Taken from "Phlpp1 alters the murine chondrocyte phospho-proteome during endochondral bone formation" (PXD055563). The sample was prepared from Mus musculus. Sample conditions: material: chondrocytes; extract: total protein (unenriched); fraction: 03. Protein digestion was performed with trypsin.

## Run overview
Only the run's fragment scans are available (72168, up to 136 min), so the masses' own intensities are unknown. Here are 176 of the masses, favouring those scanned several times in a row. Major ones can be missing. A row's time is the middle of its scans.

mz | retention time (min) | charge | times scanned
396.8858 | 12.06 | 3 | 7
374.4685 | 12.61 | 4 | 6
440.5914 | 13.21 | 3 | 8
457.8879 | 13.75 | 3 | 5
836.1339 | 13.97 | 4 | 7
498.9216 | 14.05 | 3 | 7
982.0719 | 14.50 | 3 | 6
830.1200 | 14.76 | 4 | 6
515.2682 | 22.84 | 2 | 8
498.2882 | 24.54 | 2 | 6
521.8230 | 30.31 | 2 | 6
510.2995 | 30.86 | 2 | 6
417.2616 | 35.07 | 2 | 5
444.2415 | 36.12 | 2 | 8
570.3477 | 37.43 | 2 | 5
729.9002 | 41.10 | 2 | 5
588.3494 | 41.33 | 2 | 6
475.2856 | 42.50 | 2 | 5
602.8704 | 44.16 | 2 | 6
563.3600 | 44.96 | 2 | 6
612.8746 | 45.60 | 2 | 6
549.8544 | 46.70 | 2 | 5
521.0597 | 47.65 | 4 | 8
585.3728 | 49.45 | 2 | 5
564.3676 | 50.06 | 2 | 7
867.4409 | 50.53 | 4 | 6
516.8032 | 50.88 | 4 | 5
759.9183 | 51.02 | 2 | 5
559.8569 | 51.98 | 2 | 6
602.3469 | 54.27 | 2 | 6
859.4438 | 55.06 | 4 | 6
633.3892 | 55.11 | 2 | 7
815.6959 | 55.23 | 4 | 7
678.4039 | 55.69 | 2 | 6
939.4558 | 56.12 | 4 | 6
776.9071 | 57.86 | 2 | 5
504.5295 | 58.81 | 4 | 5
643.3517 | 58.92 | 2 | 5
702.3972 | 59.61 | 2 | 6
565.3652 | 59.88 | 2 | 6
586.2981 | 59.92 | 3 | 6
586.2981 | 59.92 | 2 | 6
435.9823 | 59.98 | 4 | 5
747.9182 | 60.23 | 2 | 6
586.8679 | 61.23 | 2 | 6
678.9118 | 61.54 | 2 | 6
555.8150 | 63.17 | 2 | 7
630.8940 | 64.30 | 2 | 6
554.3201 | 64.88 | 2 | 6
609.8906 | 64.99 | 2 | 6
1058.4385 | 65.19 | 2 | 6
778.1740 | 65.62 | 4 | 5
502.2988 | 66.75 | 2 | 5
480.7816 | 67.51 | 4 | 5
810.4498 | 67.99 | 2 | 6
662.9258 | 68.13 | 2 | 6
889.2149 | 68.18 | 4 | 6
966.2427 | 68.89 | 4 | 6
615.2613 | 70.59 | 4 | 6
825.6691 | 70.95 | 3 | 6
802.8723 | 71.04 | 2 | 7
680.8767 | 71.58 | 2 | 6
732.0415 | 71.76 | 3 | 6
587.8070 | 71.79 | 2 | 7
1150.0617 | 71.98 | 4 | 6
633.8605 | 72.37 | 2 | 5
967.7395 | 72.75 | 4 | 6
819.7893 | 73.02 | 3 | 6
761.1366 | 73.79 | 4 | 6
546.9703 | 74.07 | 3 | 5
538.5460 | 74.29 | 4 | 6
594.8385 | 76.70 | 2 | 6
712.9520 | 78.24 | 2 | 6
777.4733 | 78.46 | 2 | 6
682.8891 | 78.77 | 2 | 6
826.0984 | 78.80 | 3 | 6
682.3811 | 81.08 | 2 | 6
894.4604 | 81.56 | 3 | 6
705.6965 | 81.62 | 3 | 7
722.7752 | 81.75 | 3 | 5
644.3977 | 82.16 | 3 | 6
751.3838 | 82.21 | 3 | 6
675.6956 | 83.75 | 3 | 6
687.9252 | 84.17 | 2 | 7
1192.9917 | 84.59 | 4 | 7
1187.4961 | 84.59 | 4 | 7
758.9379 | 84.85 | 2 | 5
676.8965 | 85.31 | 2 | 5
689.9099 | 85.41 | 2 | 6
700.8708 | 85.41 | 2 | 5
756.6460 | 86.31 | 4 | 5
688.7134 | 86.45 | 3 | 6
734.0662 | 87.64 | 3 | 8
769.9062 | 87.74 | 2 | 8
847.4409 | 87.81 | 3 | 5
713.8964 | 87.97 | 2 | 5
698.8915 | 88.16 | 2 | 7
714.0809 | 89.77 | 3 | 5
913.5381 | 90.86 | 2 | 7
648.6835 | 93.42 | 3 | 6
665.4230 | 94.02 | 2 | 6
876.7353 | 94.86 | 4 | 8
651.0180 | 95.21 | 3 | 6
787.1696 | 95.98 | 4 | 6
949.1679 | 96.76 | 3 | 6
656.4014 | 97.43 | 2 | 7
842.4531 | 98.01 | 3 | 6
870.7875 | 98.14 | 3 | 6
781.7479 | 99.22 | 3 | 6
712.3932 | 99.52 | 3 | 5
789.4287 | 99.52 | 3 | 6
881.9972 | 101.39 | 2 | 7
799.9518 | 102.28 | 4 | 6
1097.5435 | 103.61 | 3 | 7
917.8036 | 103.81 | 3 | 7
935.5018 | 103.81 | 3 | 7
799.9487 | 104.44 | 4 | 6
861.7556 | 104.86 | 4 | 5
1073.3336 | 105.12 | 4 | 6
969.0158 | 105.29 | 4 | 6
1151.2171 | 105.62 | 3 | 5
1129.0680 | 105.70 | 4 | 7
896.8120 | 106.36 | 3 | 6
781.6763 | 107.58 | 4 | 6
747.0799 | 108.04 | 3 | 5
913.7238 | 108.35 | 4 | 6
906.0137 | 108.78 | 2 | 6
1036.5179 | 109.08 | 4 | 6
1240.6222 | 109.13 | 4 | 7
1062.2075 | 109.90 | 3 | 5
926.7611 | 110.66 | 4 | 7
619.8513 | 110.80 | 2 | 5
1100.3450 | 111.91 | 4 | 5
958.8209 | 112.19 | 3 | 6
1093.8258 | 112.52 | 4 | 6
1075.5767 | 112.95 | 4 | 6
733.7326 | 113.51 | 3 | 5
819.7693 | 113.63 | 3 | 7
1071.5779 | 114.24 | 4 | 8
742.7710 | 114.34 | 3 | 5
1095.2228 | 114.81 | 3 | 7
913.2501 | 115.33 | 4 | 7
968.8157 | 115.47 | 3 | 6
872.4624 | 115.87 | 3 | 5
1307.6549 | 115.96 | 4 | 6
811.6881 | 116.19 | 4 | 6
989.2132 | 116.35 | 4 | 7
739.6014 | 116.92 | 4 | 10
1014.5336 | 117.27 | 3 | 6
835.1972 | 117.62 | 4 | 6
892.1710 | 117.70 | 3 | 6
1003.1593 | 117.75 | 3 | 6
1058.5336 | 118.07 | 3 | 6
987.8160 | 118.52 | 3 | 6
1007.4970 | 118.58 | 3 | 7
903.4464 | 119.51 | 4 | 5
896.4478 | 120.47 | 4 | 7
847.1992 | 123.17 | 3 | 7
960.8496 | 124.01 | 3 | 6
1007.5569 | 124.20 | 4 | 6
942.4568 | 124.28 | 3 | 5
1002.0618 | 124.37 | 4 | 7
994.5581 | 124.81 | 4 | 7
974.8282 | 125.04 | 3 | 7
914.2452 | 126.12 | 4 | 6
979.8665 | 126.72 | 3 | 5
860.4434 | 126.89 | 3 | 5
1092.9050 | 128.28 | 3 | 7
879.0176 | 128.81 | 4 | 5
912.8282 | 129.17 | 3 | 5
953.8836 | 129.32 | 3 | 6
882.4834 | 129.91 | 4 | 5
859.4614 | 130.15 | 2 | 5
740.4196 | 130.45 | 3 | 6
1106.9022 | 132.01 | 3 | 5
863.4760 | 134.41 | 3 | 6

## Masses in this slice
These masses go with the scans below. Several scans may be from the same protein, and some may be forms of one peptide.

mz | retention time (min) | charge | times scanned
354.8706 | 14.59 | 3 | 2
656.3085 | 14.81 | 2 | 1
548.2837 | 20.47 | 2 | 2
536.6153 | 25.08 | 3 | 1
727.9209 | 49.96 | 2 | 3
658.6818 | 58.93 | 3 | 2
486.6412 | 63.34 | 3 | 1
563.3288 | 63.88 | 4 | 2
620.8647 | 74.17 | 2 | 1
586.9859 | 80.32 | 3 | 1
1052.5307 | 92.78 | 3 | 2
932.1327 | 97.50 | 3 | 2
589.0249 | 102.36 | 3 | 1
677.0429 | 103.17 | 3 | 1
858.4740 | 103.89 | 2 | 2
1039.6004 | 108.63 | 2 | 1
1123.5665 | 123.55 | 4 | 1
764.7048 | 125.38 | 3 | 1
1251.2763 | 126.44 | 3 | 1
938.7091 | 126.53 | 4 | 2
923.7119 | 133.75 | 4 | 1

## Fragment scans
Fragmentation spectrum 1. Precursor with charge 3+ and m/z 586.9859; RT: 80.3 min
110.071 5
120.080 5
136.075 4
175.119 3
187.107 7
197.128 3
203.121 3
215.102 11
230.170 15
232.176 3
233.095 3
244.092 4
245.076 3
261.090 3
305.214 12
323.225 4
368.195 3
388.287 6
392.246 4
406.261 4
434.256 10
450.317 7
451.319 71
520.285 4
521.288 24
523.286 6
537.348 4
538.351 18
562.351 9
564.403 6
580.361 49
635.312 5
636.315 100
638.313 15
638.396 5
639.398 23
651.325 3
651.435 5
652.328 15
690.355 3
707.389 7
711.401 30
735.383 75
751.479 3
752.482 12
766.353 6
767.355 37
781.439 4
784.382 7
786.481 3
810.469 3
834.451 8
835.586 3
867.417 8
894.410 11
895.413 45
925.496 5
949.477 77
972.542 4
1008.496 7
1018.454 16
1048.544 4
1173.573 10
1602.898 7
What each peak is:
451.319 → y1
580.361 → y2
711.401 → y3
810.469 → y4
925.496 → y5
434.256 → b1
521.288 → b2
636.315 → b3
735.383 → b4
834.451 → b5
949.477 → b6
1048.544 → b7
562.351 → y2-H2O
406.261 → a1
707.389 → a4
187.107 → DV-CO internal
215.102 → DV internal
233.095 → ME-CO internal
261.090 → ME internal
305.214 → cleaved tag
Sequence: [+304.2071]-ESDVVDVMEK[+304.2071] (99%)

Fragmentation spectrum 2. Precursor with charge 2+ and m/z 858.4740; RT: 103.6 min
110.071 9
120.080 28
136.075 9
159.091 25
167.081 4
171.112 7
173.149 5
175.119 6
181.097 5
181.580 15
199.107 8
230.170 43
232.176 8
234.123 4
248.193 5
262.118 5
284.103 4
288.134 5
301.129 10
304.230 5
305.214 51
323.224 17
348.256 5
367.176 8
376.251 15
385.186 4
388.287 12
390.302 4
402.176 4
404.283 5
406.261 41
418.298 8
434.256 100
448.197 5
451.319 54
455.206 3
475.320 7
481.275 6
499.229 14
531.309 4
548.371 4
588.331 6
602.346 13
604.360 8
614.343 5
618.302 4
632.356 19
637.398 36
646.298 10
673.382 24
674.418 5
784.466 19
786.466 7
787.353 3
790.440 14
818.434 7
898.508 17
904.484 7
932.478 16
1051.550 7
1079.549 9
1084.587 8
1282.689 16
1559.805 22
What each peak is:
451.319 → y1
637.398 → y2
784.466 → y3
898.508 → y4
1084.587 → y5
1282.689 → y7
434.256 → b1
531.309 → b2
632.356 → b3
818.434 → b4
932.478 → b5
1079.549 → b6
614.343 → b3-H2O
406.261 → a1
604.360 → a3
790.440 → a4
904.484 → a5
1051.550 → a6
171.112 → PT-CO internal
181.097 → PT-H2O internal
199.107 → PT internal
234.123 → NF-CO internal
262.118 → NF internal
288.134 → TW internal
301.129 → WN internal
367.176 → PTW-H2O internal
385.186 → PTW internal
402.176 → TWN internal
448.197 → WNF internal
499.229 → PTWN internal
646.298 → PTWNF internal
120.080 → immonium F
159.091 → immonium W
305.214 → cleaved tag
Sequence: [+304.2071]-EPTWNFWK[+304.2071] (99%)

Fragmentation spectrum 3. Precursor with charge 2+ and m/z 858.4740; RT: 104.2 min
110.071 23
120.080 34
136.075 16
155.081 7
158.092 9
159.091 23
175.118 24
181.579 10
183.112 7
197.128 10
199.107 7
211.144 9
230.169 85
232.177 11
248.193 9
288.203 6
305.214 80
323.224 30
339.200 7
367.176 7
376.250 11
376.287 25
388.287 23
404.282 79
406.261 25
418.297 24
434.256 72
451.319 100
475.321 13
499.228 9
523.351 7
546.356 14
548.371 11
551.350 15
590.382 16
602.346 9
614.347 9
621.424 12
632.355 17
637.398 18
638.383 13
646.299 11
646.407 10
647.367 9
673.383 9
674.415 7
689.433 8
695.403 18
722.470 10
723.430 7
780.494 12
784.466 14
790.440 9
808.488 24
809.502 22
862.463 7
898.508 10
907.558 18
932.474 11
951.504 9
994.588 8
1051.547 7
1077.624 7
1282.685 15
The same precursor as scan 2. Recurring here: that scan's b1, b3, b5, y1, y2, y3, y4 and y7.
What each peak is:
451.319 → y1
637.398 → y2
784.466 → y3
898.508 → y4
1282.685 → y7
434.256 → b1
632.355 → b3
932.474 → b5
614.347 → b3-H2O
406.261 → a1
499.228 → PTWN internal
646.299 → PTWNF internal
120.080 → immonium F
159.091 → immonium W
305.214 → cleaved tag
Sequence: [+304.2071]-EPTWNFWK[+304.2071] (99%)

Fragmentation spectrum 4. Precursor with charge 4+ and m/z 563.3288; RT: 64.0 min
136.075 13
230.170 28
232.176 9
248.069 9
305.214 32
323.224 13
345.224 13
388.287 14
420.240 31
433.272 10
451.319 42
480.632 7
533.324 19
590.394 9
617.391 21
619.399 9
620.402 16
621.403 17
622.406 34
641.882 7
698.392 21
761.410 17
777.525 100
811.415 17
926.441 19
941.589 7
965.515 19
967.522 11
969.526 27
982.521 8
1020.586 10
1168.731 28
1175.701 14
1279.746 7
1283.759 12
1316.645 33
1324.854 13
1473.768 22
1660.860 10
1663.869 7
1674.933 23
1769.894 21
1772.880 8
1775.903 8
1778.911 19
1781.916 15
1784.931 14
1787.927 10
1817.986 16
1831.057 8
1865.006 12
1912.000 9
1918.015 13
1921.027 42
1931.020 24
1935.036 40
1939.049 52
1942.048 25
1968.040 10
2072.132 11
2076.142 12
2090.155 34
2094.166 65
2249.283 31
What each peak is:
451.319 → y1
777.525 → y4
1324.854 → y6
480.632 → y7³⁺
1831.057 → y10
420.240 → b1
533.324 → b2
811.415 → b4
926.441 → b5
1473.768 → b7
590.394 → y2-NH3
136.075 → immonium Y
305.214 → cleaved tag
Sequence: [+304.2071]-DLYDDK[+304.2071]DGLRK[+304.2071] (99%)

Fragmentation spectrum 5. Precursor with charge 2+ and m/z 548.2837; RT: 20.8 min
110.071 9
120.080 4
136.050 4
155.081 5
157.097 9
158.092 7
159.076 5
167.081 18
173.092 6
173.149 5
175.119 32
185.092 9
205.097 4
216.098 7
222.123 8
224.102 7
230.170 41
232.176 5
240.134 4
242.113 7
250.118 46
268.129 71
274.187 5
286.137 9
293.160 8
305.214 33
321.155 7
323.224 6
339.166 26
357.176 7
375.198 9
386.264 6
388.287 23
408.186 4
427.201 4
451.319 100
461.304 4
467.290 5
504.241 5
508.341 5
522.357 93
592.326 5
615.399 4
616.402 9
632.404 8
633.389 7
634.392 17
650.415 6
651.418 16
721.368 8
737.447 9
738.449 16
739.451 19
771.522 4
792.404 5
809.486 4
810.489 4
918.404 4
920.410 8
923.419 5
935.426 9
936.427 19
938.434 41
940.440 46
What each peak is:
175.119 → y1
375.198 → y3
504.241 → y4
592.326 → b3
721.368 → b4
792.404 → b5
158.092 → y1-NH3
305.214 → cleaved tag
Sequence: [+304.2071]-SAEEAER (90%)

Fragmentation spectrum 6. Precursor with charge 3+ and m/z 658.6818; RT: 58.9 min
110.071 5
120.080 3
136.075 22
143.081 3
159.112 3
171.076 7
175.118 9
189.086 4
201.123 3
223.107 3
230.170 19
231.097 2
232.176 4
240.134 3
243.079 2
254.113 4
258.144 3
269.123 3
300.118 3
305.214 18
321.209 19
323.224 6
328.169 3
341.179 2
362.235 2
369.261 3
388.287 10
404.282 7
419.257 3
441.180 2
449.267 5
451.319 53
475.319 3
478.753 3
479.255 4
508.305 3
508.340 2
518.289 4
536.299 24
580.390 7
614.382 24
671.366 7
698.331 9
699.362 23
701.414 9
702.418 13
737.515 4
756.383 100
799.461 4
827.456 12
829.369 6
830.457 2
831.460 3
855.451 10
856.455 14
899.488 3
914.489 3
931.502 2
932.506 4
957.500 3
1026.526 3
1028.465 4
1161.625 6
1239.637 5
What each peak is:
451.319 → y1
614.382 → y2
701.414 → y3
830.457 → y4
931.502 → y5
362.235 → b1
449.267 → b2
536.299 → b3
699.362 → b4
756.383 → b5
855.451 → b6
518.289 → b3-H2O
508.305 → a3
671.366 → a4
827.456 → a6
171.076 → TS-H2O internal
189.086 → TS internal
201.123 → VT internal
231.097 → TE internal
240.134 → GVT-H2O internal
258.144 → GVT internal
136.075 → immonium Y
305.214 → cleaved tag
Sequence: [+304.2071]-GSSYGVTSTESYK[+304.2071] (99%)

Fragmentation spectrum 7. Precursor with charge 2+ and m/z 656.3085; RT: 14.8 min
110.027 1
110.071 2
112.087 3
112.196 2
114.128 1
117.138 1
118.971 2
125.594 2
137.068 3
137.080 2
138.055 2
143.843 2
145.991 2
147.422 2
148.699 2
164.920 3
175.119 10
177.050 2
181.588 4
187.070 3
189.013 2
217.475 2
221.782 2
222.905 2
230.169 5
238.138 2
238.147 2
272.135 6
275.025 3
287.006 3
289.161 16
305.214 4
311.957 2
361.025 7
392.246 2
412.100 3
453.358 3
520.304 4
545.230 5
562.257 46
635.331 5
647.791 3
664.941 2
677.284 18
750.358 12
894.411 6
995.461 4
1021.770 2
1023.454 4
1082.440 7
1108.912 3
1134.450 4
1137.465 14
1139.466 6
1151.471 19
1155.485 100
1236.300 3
What each peak is:
175.119 → y1
289.161 → y2
562.257 → y5
677.284 → y6
392.246 → b1
520.304 → b2
635.331 → b3
750.358 → b4
894.411 → b6
1023.454 → b7
272.135 → y2-NH3
545.230 → y5-NH3
995.461 → a7
647.791 → prec-NH3²⁺
112.087 → immonium R-NH3
305.214 → cleaved tag
Sequence: [+304.2071]-SQDDSGENR (99%)

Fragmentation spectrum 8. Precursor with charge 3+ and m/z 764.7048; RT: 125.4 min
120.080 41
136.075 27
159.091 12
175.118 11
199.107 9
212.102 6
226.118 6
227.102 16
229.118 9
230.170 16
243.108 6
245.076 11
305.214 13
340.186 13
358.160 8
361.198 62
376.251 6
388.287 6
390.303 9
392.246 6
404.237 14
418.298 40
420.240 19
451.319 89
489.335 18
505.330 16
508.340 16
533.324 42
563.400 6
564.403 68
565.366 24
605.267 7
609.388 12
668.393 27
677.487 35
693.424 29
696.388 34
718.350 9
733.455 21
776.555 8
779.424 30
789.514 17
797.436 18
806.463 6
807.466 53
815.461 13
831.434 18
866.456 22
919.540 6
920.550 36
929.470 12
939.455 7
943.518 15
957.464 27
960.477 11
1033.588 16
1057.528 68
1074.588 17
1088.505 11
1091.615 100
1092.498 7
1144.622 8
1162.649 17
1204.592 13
What each peak is:
175.118 → y1
361.198 → y2
605.267 → y4
718.350 → y5
831.434 → y6
960.477 → y7
1057.528 → y8
1204.592 → y9
420.240 → b1
533.324 → b2
696.388 → b3
797.436 → b4
957.464 → b5
1088.505 → b6
779.424 → b4-H2O
939.455 → b5-H2O
392.246 → a1
505.330 → a2
668.393 → a3
929.470 → a5
340.186 → PEL internal
358.160 → IED internal
120.080 → immonium F
136.075 → immonium Y
159.091 → immonium W
305.214 → cleaved tag
Sequence: [+304.2071]-DLYTC[+57.0215]MFPELIEDWR (99%)

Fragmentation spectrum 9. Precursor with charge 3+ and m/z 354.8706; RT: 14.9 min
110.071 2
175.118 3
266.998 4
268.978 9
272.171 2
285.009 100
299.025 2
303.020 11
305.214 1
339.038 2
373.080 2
What each peak is:
175.118 → y1
272.171 → y2
305.214 → cleaved tag
Sequence: [+304.2071]-GSADRPR (70%)

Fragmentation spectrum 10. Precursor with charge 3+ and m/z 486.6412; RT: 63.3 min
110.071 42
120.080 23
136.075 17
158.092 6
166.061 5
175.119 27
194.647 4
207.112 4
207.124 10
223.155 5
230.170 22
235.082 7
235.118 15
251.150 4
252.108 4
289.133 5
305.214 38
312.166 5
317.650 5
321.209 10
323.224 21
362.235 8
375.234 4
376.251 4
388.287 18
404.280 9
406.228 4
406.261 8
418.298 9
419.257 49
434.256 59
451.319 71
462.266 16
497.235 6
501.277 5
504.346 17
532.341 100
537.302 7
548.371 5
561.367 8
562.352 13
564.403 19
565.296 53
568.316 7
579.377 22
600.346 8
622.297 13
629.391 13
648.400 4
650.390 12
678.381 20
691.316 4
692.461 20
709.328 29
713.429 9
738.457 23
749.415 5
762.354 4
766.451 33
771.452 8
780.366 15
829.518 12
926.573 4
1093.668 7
What each peak is:
451.319 → y1
579.377 → y2
692.461 → y3
829.518 → y4
926.573 → y5
419.257 → b1
532.341 → b2
629.391 → b3
766.451 → b4
561.367 → y2-H2O
562.352 → y2-NH3
504.346 → a2
738.457 → a4
110.071 → immonium H
305.214 → cleaved tag
Sequence: [+304.2071]-NLPHLQK[+304.2071] (99%)

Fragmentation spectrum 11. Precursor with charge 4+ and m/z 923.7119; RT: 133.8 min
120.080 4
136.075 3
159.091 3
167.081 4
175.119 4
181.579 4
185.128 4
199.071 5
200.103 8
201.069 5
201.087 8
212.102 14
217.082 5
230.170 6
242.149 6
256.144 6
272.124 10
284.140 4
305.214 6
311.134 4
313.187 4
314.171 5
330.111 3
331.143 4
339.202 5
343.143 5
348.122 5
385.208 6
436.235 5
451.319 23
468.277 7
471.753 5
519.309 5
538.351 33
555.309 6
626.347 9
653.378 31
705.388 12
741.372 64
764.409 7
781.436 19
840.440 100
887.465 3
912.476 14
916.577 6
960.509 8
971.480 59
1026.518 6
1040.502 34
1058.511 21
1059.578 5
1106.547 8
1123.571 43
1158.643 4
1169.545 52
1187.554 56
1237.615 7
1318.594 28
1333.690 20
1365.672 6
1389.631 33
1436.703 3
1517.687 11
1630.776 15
What each peak is:
451.319 → y1
538.351 → y2
653.378 → y3
781.436 → y4
912.476 → y5
1026.518 → y6
1123.571 → y7
1237.615 → y8
1365.672 → y10
1436.703 → y11
468.277 → b1
555.309 → b2
626.347 → b3
741.372 → b4
840.440 → b5
971.480 → b6
1058.511 → b7
1187.554 → b8
1318.594 → b9
1389.631 → b10
1517.687 → b11
1630.776 → b12
764.409 → y4-NH3
1106.547 → y7-NH3
887.465 → y14-NH3²⁺
1040.502 → b7-H2O
1169.545 → b8-H2O
185.128 → IA internal
199.071 → SE-H2O internal
200.103 → AQ internal
201.087 → AE internal
212.102 → NP internal
217.082 → SE internal
242.149 → QI internal
272.124 → AEA internal
313.187 → AQI internal
314.171 → IAE internal
330.111 → MSE-H2O internal
331.143 → MAQ internal
343.143 → PNM internal
348.122 → MSE internal
385.208 → IAEA internal
136.075 → immonium Y
305.214 → cleaved tag
Sequence: [+304.2071]-YSADVMSEMAQIAEALLQAGANPNMQDSK[+304.2071] (99%)

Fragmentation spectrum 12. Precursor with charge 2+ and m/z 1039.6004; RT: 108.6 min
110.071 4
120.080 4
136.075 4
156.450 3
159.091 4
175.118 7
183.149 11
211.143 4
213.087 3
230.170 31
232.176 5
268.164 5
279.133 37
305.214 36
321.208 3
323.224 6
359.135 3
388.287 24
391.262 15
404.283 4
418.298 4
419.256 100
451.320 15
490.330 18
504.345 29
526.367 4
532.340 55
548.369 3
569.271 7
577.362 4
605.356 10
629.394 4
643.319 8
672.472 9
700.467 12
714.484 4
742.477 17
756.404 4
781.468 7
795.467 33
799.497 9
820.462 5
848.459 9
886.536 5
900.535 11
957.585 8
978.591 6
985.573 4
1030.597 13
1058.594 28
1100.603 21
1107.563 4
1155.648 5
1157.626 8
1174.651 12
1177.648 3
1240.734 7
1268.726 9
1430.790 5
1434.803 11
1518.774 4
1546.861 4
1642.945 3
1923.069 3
What each peak is:
279.133 → y2
978.591 → y6
1546.861 → y11
419.256 → b1
532.340 → b2
629.394 → b3
742.477 → b4
799.497 → b5
985.573 → b6
1100.603 → b7
1157.626 → b8
795.467 → b9²⁺
900.535 → b11²⁺
391.262 → a1
504.345 → a2
714.484 → a4
957.585 → a6
1030.597 → prec-H2O²⁺
183.149 → LP-CO internal
211.143 → LP internal
268.164 → PLG internal
359.135 → GWD internal
490.330 → GK[+304.2071] internal
569.271 → PLGWD internal
605.356 → DGK[+304.2071] internal
700.467 → GK[+304.2071]PI internal
136.075 → immonium Y
159.091 → immonium W
305.214 → cleaved tag
Sequence: [+304.2071]-NLPLGWDGK[+304.2071]PIPY (99%)

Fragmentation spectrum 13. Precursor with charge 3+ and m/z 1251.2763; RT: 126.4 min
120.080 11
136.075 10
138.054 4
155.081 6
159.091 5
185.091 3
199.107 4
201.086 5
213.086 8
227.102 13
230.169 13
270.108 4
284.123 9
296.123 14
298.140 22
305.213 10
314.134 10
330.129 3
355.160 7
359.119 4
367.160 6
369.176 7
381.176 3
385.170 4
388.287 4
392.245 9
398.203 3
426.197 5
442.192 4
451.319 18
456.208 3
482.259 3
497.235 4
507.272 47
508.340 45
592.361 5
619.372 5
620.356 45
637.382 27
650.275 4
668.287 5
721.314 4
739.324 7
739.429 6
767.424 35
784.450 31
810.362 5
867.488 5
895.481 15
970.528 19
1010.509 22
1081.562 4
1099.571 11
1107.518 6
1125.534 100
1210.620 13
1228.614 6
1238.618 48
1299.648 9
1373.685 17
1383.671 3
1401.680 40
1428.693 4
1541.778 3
What each peak is:
451.319 → y1
508.340 → y2
637.382 → y3
784.450 → y4
970.528 → y5
1099.571 → y6
1228.614 → y7
1299.648 → y8
1428.693 → y9
1541.778 → y10
392.245 → b1
507.272 → b2
620.356 → b3
767.424 → b4
895.481 → b5
1010.509 → b6
1125.534 → b7
1238.618 → b8
1401.680 → b9
619.372 → y3-H2O
1081.562 → y6-H2O
1107.518 → b7-H2O
1383.671 → b9-H2O
592.361 → a3
739.429 → a4
867.488 → a5
1210.620 → a8
1373.685 → a9
155.081 → GP internal
185.091 → PD-CO internal
199.107 → PE-CO internal
201.086 → EA internal
213.086 → PD internal
227.102 → PE internal
284.123 → GPE internal
296.123 → PDT-H2O internal
298.140 → PEA internal
314.134 → PDT internal
330.129 → EAE internal
355.160 → AGPE internal
359.119 → QDD internal
369.176 → PEAA internal
385.170 → PDTA internal
442.192 → PDTAG internal
482.259 → PEAAL internal
120.080 → immonium F
136.075 → immonium Y
159.091 → immonium W
305.213 → cleaved tag
Sequence: [+304.2071]-SDLFQDDLYPDTAGPEAALEAEEWFEGK[+304.2071] (99%)

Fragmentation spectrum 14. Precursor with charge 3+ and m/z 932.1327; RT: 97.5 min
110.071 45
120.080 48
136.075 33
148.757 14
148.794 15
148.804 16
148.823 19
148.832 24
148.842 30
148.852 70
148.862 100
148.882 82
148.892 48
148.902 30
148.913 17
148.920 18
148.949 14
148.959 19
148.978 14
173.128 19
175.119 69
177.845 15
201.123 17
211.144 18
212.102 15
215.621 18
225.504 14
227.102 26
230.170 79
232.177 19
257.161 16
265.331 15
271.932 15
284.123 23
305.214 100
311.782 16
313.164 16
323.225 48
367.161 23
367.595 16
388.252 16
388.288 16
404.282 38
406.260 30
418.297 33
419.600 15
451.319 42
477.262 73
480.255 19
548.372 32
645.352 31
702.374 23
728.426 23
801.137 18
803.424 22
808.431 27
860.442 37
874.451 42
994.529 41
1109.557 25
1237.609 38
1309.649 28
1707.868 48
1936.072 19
What each peak is:
175.119 → y1
480.255 → y4
808.431 → y7
994.529 → y9
1109.557 → y10
1237.609 → y12
477.262 → b2
645.352 → b4
702.374 → b5
803.424 → b6
860.442 → b7
284.123 → DPA internal
120.080 → immonium F
305.214 → cleaved tag
Sequence: [+304.2071]-GDPAGTGPEASLEAGADSVSLQAFSR (90%)

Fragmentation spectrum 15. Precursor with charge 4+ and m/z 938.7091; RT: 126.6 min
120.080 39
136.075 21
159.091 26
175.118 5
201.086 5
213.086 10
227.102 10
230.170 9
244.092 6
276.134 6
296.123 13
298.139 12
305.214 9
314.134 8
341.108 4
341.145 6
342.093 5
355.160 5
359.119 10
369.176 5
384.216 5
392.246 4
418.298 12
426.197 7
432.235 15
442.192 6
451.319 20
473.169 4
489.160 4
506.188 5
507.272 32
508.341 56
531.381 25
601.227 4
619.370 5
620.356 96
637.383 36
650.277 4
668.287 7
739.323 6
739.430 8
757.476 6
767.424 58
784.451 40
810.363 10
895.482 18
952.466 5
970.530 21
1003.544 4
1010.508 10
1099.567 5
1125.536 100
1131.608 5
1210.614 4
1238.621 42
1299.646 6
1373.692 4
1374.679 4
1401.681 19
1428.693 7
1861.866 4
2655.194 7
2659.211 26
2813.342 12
The same neutral mass as scan 13, at another charge and at about the same time. Recurring here: scan 13's y1, y2, y3, y4, y5, y6, y8 and y9.
What each peak is:
451.319 → y1
508.341 → y2
637.383 → y3
784.451 → y4
970.530 → y5
1099.567 → y6
1299.646 → y8
1428.693 → y9
392.246 → b1
507.272 → b2
620.356 → b3
767.424 → b4
895.482 → b5
1010.508 → b6
1125.536 → b7
1238.621 → b8
1401.681 → b9
619.370 → y3-H2O
384.216 → y4-NH3²⁺
1210.614 → y7-H2O
739.430 → a4
1373.692 → a9
201.086 → EA internal
213.086 → PD internal
227.102 → PE internal
244.092 → QD internal
276.134 → FQ internal
296.123 → PDT-H2O internal
298.139 → PEA internal
314.134 → PDT internal
355.160 → AGPE internal
359.119 → QDD internal
369.176 → PEAA internal
442.192 → PDTAG internal
506.188 → FQDD internal
120.080 → immonium F
136.075 → immonium Y
159.091 → immonium W
305.214 → cleaved tag
Sequence: [+304.2071]-SDLFQDDLYPDTAGPEAALEAEEWFEGK[+304.2071] (99%)

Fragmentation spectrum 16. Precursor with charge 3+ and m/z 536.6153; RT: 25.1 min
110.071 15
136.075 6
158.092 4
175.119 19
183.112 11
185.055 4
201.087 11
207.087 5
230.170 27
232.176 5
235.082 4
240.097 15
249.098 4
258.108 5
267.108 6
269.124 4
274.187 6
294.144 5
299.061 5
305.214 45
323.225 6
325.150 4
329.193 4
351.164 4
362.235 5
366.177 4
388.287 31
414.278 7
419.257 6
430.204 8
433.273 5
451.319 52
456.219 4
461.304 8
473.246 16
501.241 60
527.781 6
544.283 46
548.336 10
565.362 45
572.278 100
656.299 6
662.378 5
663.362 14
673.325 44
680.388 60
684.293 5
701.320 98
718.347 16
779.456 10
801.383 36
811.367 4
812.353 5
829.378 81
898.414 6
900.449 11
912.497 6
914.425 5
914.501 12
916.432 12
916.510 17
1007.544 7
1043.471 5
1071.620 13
What each peak is:
451.319 → y1
565.362 → y2
680.388 → y3
779.456 → y4
430.204 → b4
501.241 → b5
572.278 → b6
701.320 → b7
351.164 → b7²⁺
829.378 → b8
1043.471 → b10
548.336 → y2-NH3
662.378 → y3-H2O
663.362 → y3-NH3
269.124 → b2-NH3
684.293 → b7-NH3
811.367 → b8-H2O
812.353 → b8-NH3
473.246 → a5
544.283 → a6
673.325 → a7
801.383 → a8
201.087 → AE internal
240.097 → EQ-H2O internal
258.108 → EQ internal
305.214 → cleaved tag
Sequence: RESGAAEQVDNK[+304.2071] (99%)

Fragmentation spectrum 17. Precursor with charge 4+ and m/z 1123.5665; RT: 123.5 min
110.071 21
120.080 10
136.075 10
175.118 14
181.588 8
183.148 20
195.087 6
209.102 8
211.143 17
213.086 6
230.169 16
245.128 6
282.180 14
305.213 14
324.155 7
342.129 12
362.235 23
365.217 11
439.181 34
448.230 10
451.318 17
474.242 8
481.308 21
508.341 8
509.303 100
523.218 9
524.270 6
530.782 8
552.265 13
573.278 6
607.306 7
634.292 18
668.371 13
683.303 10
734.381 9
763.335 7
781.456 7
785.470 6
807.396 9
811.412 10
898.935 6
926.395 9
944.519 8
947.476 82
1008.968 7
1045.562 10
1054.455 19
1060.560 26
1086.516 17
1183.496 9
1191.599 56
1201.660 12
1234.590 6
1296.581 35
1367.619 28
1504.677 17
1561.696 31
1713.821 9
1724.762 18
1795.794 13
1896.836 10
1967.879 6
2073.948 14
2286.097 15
What each peak is:
451.318 → y1
508.341 → y2
668.371 → y3
781.456 → y4
944.519 → y5
807.396 → b4
1201.660 → b8
734.381 → b10²⁺
1713.821 → b12
1008.968 → b15²⁺
2073.948 → b16
2286.097 → b18
898.935 → b13-H2O²⁺
282.180 → PIA internal
523.218 → PFYD internal
110.071 → immonium H
120.080 → immonium F
136.075 → immonium Y
305.213 → cleaved tag
Sequence: [+304.2071]-NMQEPIALHEMDTSN[+0.9840]GVLLPFYDPDTSIIYLC[+57.0215]GK[+304.2071] (85%)

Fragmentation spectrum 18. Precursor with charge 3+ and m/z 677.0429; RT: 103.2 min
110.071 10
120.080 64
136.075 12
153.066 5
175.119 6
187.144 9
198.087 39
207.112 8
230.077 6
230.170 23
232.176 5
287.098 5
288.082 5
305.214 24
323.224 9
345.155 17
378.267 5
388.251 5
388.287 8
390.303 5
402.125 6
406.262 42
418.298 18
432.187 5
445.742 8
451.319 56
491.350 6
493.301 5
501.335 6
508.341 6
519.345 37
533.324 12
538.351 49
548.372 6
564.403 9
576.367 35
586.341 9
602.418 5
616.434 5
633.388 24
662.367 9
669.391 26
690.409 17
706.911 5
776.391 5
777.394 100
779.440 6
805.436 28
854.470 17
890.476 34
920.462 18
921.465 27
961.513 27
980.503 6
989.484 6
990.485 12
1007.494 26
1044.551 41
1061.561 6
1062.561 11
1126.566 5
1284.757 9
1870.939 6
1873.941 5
What each peak is:
451.319 → y1
538.351 → y2
669.391 → y3
854.470 → y5
418.298 → b1
533.324 → b2
662.367 → b3
777.394 → b4
890.476 → b5
961.513 → b6
1062.561 → b7
779.440 → y4-H2O
1044.551 → b7-H2O
390.303 → a1
305.214 → cleaved tag
Sequence: [+304.2071]-LDEDLATLGQMSK[+304.2071] (99%)

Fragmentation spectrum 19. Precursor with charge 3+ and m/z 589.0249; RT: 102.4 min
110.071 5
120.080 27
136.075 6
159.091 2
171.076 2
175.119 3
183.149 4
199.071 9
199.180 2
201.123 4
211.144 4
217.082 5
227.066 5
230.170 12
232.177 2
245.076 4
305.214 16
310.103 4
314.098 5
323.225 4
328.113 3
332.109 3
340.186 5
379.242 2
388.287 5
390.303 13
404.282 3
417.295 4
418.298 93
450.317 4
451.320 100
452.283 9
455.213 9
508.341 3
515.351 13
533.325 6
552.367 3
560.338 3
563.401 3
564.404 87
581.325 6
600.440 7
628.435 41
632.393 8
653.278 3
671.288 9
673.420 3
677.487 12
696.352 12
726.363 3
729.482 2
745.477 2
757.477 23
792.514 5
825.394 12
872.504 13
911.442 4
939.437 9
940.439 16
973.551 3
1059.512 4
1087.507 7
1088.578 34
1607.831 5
What each peak is:
451.320 → y1
564.404 → y2
677.487 → y3
792.514 → y4
418.298 → b1
515.351 → b2
628.435 → b3
757.477 → b4
872.504 → b5
973.551 → b6
1088.578 → b7
390.303 → a1
600.440 → a3
729.482 → a4
183.149 → PL-CO internal
199.071 → DT-H2O internal
211.144 → PL internal
217.082 → DT internal
227.066 → ED-H2O internal
245.076 → ED internal
314.098 → DTD-H2O internal
332.109 → DTD internal
340.186 → PLE internal
455.213 → PLED internal
671.288 → PLEDTD internal
305.214 → cleaved tag
Sequence: [+304.2071]-LPLEDTDIIK[+304.2071] (99%)

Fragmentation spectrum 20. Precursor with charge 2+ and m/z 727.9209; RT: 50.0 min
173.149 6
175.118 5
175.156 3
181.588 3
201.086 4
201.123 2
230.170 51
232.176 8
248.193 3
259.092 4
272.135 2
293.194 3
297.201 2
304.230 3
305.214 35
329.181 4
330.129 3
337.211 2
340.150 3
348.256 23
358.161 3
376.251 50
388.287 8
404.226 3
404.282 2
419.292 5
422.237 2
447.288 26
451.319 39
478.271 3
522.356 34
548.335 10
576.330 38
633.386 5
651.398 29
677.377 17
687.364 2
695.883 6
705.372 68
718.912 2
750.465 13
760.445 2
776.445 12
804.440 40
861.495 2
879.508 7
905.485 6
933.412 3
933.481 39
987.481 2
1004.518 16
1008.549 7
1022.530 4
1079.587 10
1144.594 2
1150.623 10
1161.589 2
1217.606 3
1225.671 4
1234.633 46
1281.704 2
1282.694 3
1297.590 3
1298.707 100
What each peak is:
451.319 → y1
522.356 → y2
651.398 → y3
750.465 → y4
879.508 → y5
1008.549 → y6
1079.587 → y7
376.251 → b1
447.288 → b2
576.330 → b3
705.372 → b4
804.440 → b5
933.481 → b6
1004.518 → b7
633.386 → y3-H2O
861.495 → y5-H2O
687.364 → b4-H2O
348.256 → a1
419.292 → a2
548.335 → a3
677.377 → a4
776.445 → a5
905.485 → a6
718.912 → prec-H2O²⁺
201.086 → AE internal
259.092 → EE internal
330.129 → AEE internal
340.150 → EEV-H2O internal
358.161 → EEV internal
305.214 → cleaved tag
Sequence: [+304.2071]-AAEEVEAK[+304.2071] (99%)

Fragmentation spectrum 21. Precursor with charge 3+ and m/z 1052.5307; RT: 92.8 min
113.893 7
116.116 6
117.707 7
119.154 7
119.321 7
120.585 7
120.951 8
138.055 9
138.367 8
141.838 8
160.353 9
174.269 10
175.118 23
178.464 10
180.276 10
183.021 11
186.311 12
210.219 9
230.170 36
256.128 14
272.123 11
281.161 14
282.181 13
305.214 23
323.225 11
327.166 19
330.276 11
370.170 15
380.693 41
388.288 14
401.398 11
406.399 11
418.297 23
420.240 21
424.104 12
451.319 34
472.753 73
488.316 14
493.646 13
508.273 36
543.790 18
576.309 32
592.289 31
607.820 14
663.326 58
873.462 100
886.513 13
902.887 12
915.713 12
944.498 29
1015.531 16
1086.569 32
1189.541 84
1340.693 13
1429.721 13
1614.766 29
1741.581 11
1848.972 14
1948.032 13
What each peak is:
175.118 → y1
576.309 → y6
1189.541 → y12
1614.766 → y17
420.240 → b1
592.289 → b3
663.326 → b4
873.462 → b6
944.498 → b7
1015.531 → b8
1086.569 → b9
256.128 → PGT internal
272.123 → GVD internal
282.181 → APL internal
327.166 → PGTA internal
370.170 → PSGQ internal
305.214 → cleaved tag
Sequence: [+304.2071]-DGDAPLAAAAGVDLPGTAVPSGQEDATTAGR (90%)

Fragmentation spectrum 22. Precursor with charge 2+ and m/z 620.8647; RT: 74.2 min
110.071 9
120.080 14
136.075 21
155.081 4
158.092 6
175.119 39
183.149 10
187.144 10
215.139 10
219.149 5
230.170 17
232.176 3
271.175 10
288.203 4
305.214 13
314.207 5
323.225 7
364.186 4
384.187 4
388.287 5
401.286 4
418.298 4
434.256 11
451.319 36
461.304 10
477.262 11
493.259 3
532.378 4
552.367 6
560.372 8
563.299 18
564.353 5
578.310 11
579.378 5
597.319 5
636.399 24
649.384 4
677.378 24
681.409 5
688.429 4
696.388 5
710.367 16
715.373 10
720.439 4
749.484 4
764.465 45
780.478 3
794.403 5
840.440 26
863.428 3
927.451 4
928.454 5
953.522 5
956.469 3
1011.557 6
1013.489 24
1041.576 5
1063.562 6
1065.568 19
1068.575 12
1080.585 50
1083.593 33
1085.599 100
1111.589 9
What each peak is:
175.119 → y1
288.203 → y2
401.286 → y3
564.353 → y4
764.465 → y6
477.262 → b2
578.310 → b3
677.378 → b4
840.440 → b5
953.522 → b6
158.092 → y1-NH3
271.175 → y2-NH3
649.384 → a4
364.186 → TVY internal
136.075 → immonium Y
305.214 → cleaved tag
Sequence: [+304.2071]-GDTVYILR (99%)

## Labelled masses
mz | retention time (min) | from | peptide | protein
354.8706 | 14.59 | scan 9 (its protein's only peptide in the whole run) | [+304.2071]-GSADRPR (uncertain) | Snx25, if the peptide is right (rests on one peptide)
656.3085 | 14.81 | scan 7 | [+304.2071]-SQDDSGENR | Rbm10
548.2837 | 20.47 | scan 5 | [+304.2071]-SAEEAER | Arhgef17
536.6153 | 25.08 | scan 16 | RESGAAEQVDNK[+304.2071] | Ankfy1
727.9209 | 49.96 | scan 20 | [+304.2071]-AAEEVEAK[+304.2071] | Chchd3
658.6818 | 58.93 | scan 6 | [+304.2071]-GSSYGVTSTESYK[+304.2071] | Rbm10
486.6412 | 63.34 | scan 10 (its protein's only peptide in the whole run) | [+304.2071]-NLPHLQK[+304.2071] | Cfap410 (rests on one peptide)
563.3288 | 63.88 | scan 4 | [+304.2071]-DLYDDK[+304.2071]DGLRK[+304.2071] | Sf3a3
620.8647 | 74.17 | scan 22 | [+304.2071]-GDTVYILR | Sorbs2
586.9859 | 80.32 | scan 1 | [+304.2071]-ESDVVDVMEK[+304.2071] | Sorbs2
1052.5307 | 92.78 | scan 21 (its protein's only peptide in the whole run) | [+304.2071]-DGDAPLAAAAGVDLPGTAVPSGQEDATTAGR | Slc12a2 (rests on one peptide)
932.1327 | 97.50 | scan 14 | [+304.2071]-GDPAGTGPEASLEAGADSVSLQAFSR | Rbm10
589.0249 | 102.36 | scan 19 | [+304.2071]-LPLEDTDIIK[+304.2071] | Arhgef17
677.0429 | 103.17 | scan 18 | [+304.2071]-LDEDLATLGQMSK[+304.2071] | Arhgef17
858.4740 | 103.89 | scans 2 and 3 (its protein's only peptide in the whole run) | [+304.2071]-EPTWNFWK[+304.2071] | Gpx7 (rests on one peptide)
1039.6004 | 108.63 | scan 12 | [+304.2071]-NLPLGWDGK[+304.2071]PIPY | Sf3a3
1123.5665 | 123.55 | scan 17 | [+304.2071]-NMQEPIALHEMDTSN[+0.9840]GVLLPFYDPDTSIIYLC[+57.0215]GK[+304.2071] | Coro1c
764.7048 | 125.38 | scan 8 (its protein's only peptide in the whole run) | [+304.2071]-DLYTC[+57.0215]MFPELIEDWR | Siae (rests on one peptide)
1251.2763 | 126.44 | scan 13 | [+304.2071]-SDLFQDDLYPDTAGPEAALEAEEWFEGK[+304.2071] | Coro1c
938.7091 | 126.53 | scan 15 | [+304.2071]-SDLFQDDLYPDTAGPEAALEAEEWFEGK[+304.2071] | Coro1c
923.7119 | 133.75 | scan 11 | [+304.2071]-YSADVMSEMAQIAEALLQAGANPNMQDSK[+304.2071] | Ankfy1

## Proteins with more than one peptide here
- Scans 1 and 22: 2 peptides of Sorbin and SH3 domain-containing protein 2 (Sorbs2, Q3UTJ2). These scans cover residues 967-974 and 1144-1153 of its 1180 residues.
- Scans 4 and 12: 2 peptides of Splicing factor 3A subunit 3 (Sf3a3, Q9D554). These scans cover residues 59-69 and 382-394 of its 501 residues.
- Scans 5, 18 and 19: 3 peptides of Rho guanine nucleotide exchange factor 17 (Arhgef17, Q80U35). These scans cover residues 1250-1256, 1346-1355 and 1373-1385 of its 2057 residues.
- Scans 6, 7 and 14: 3 peptides of RNA-binding protein 10 (Rbm10, Q99KG3). These scans cover residues 22-30, 472-497 and 903-915 of its 930 residues.
- Scans 11 and 16: 2 peptides of Rabankyrin-5 (Ankfy1, Q810B6). These scans cover residues 338-366 and 859-870 of its 1169 residues.
- Scans 13, 15 and 17: 2 peptides of Coronin-1C (Coro1c, Q9WUM4). These scans cover residues 252-285 and 354-381 of its 474 residues.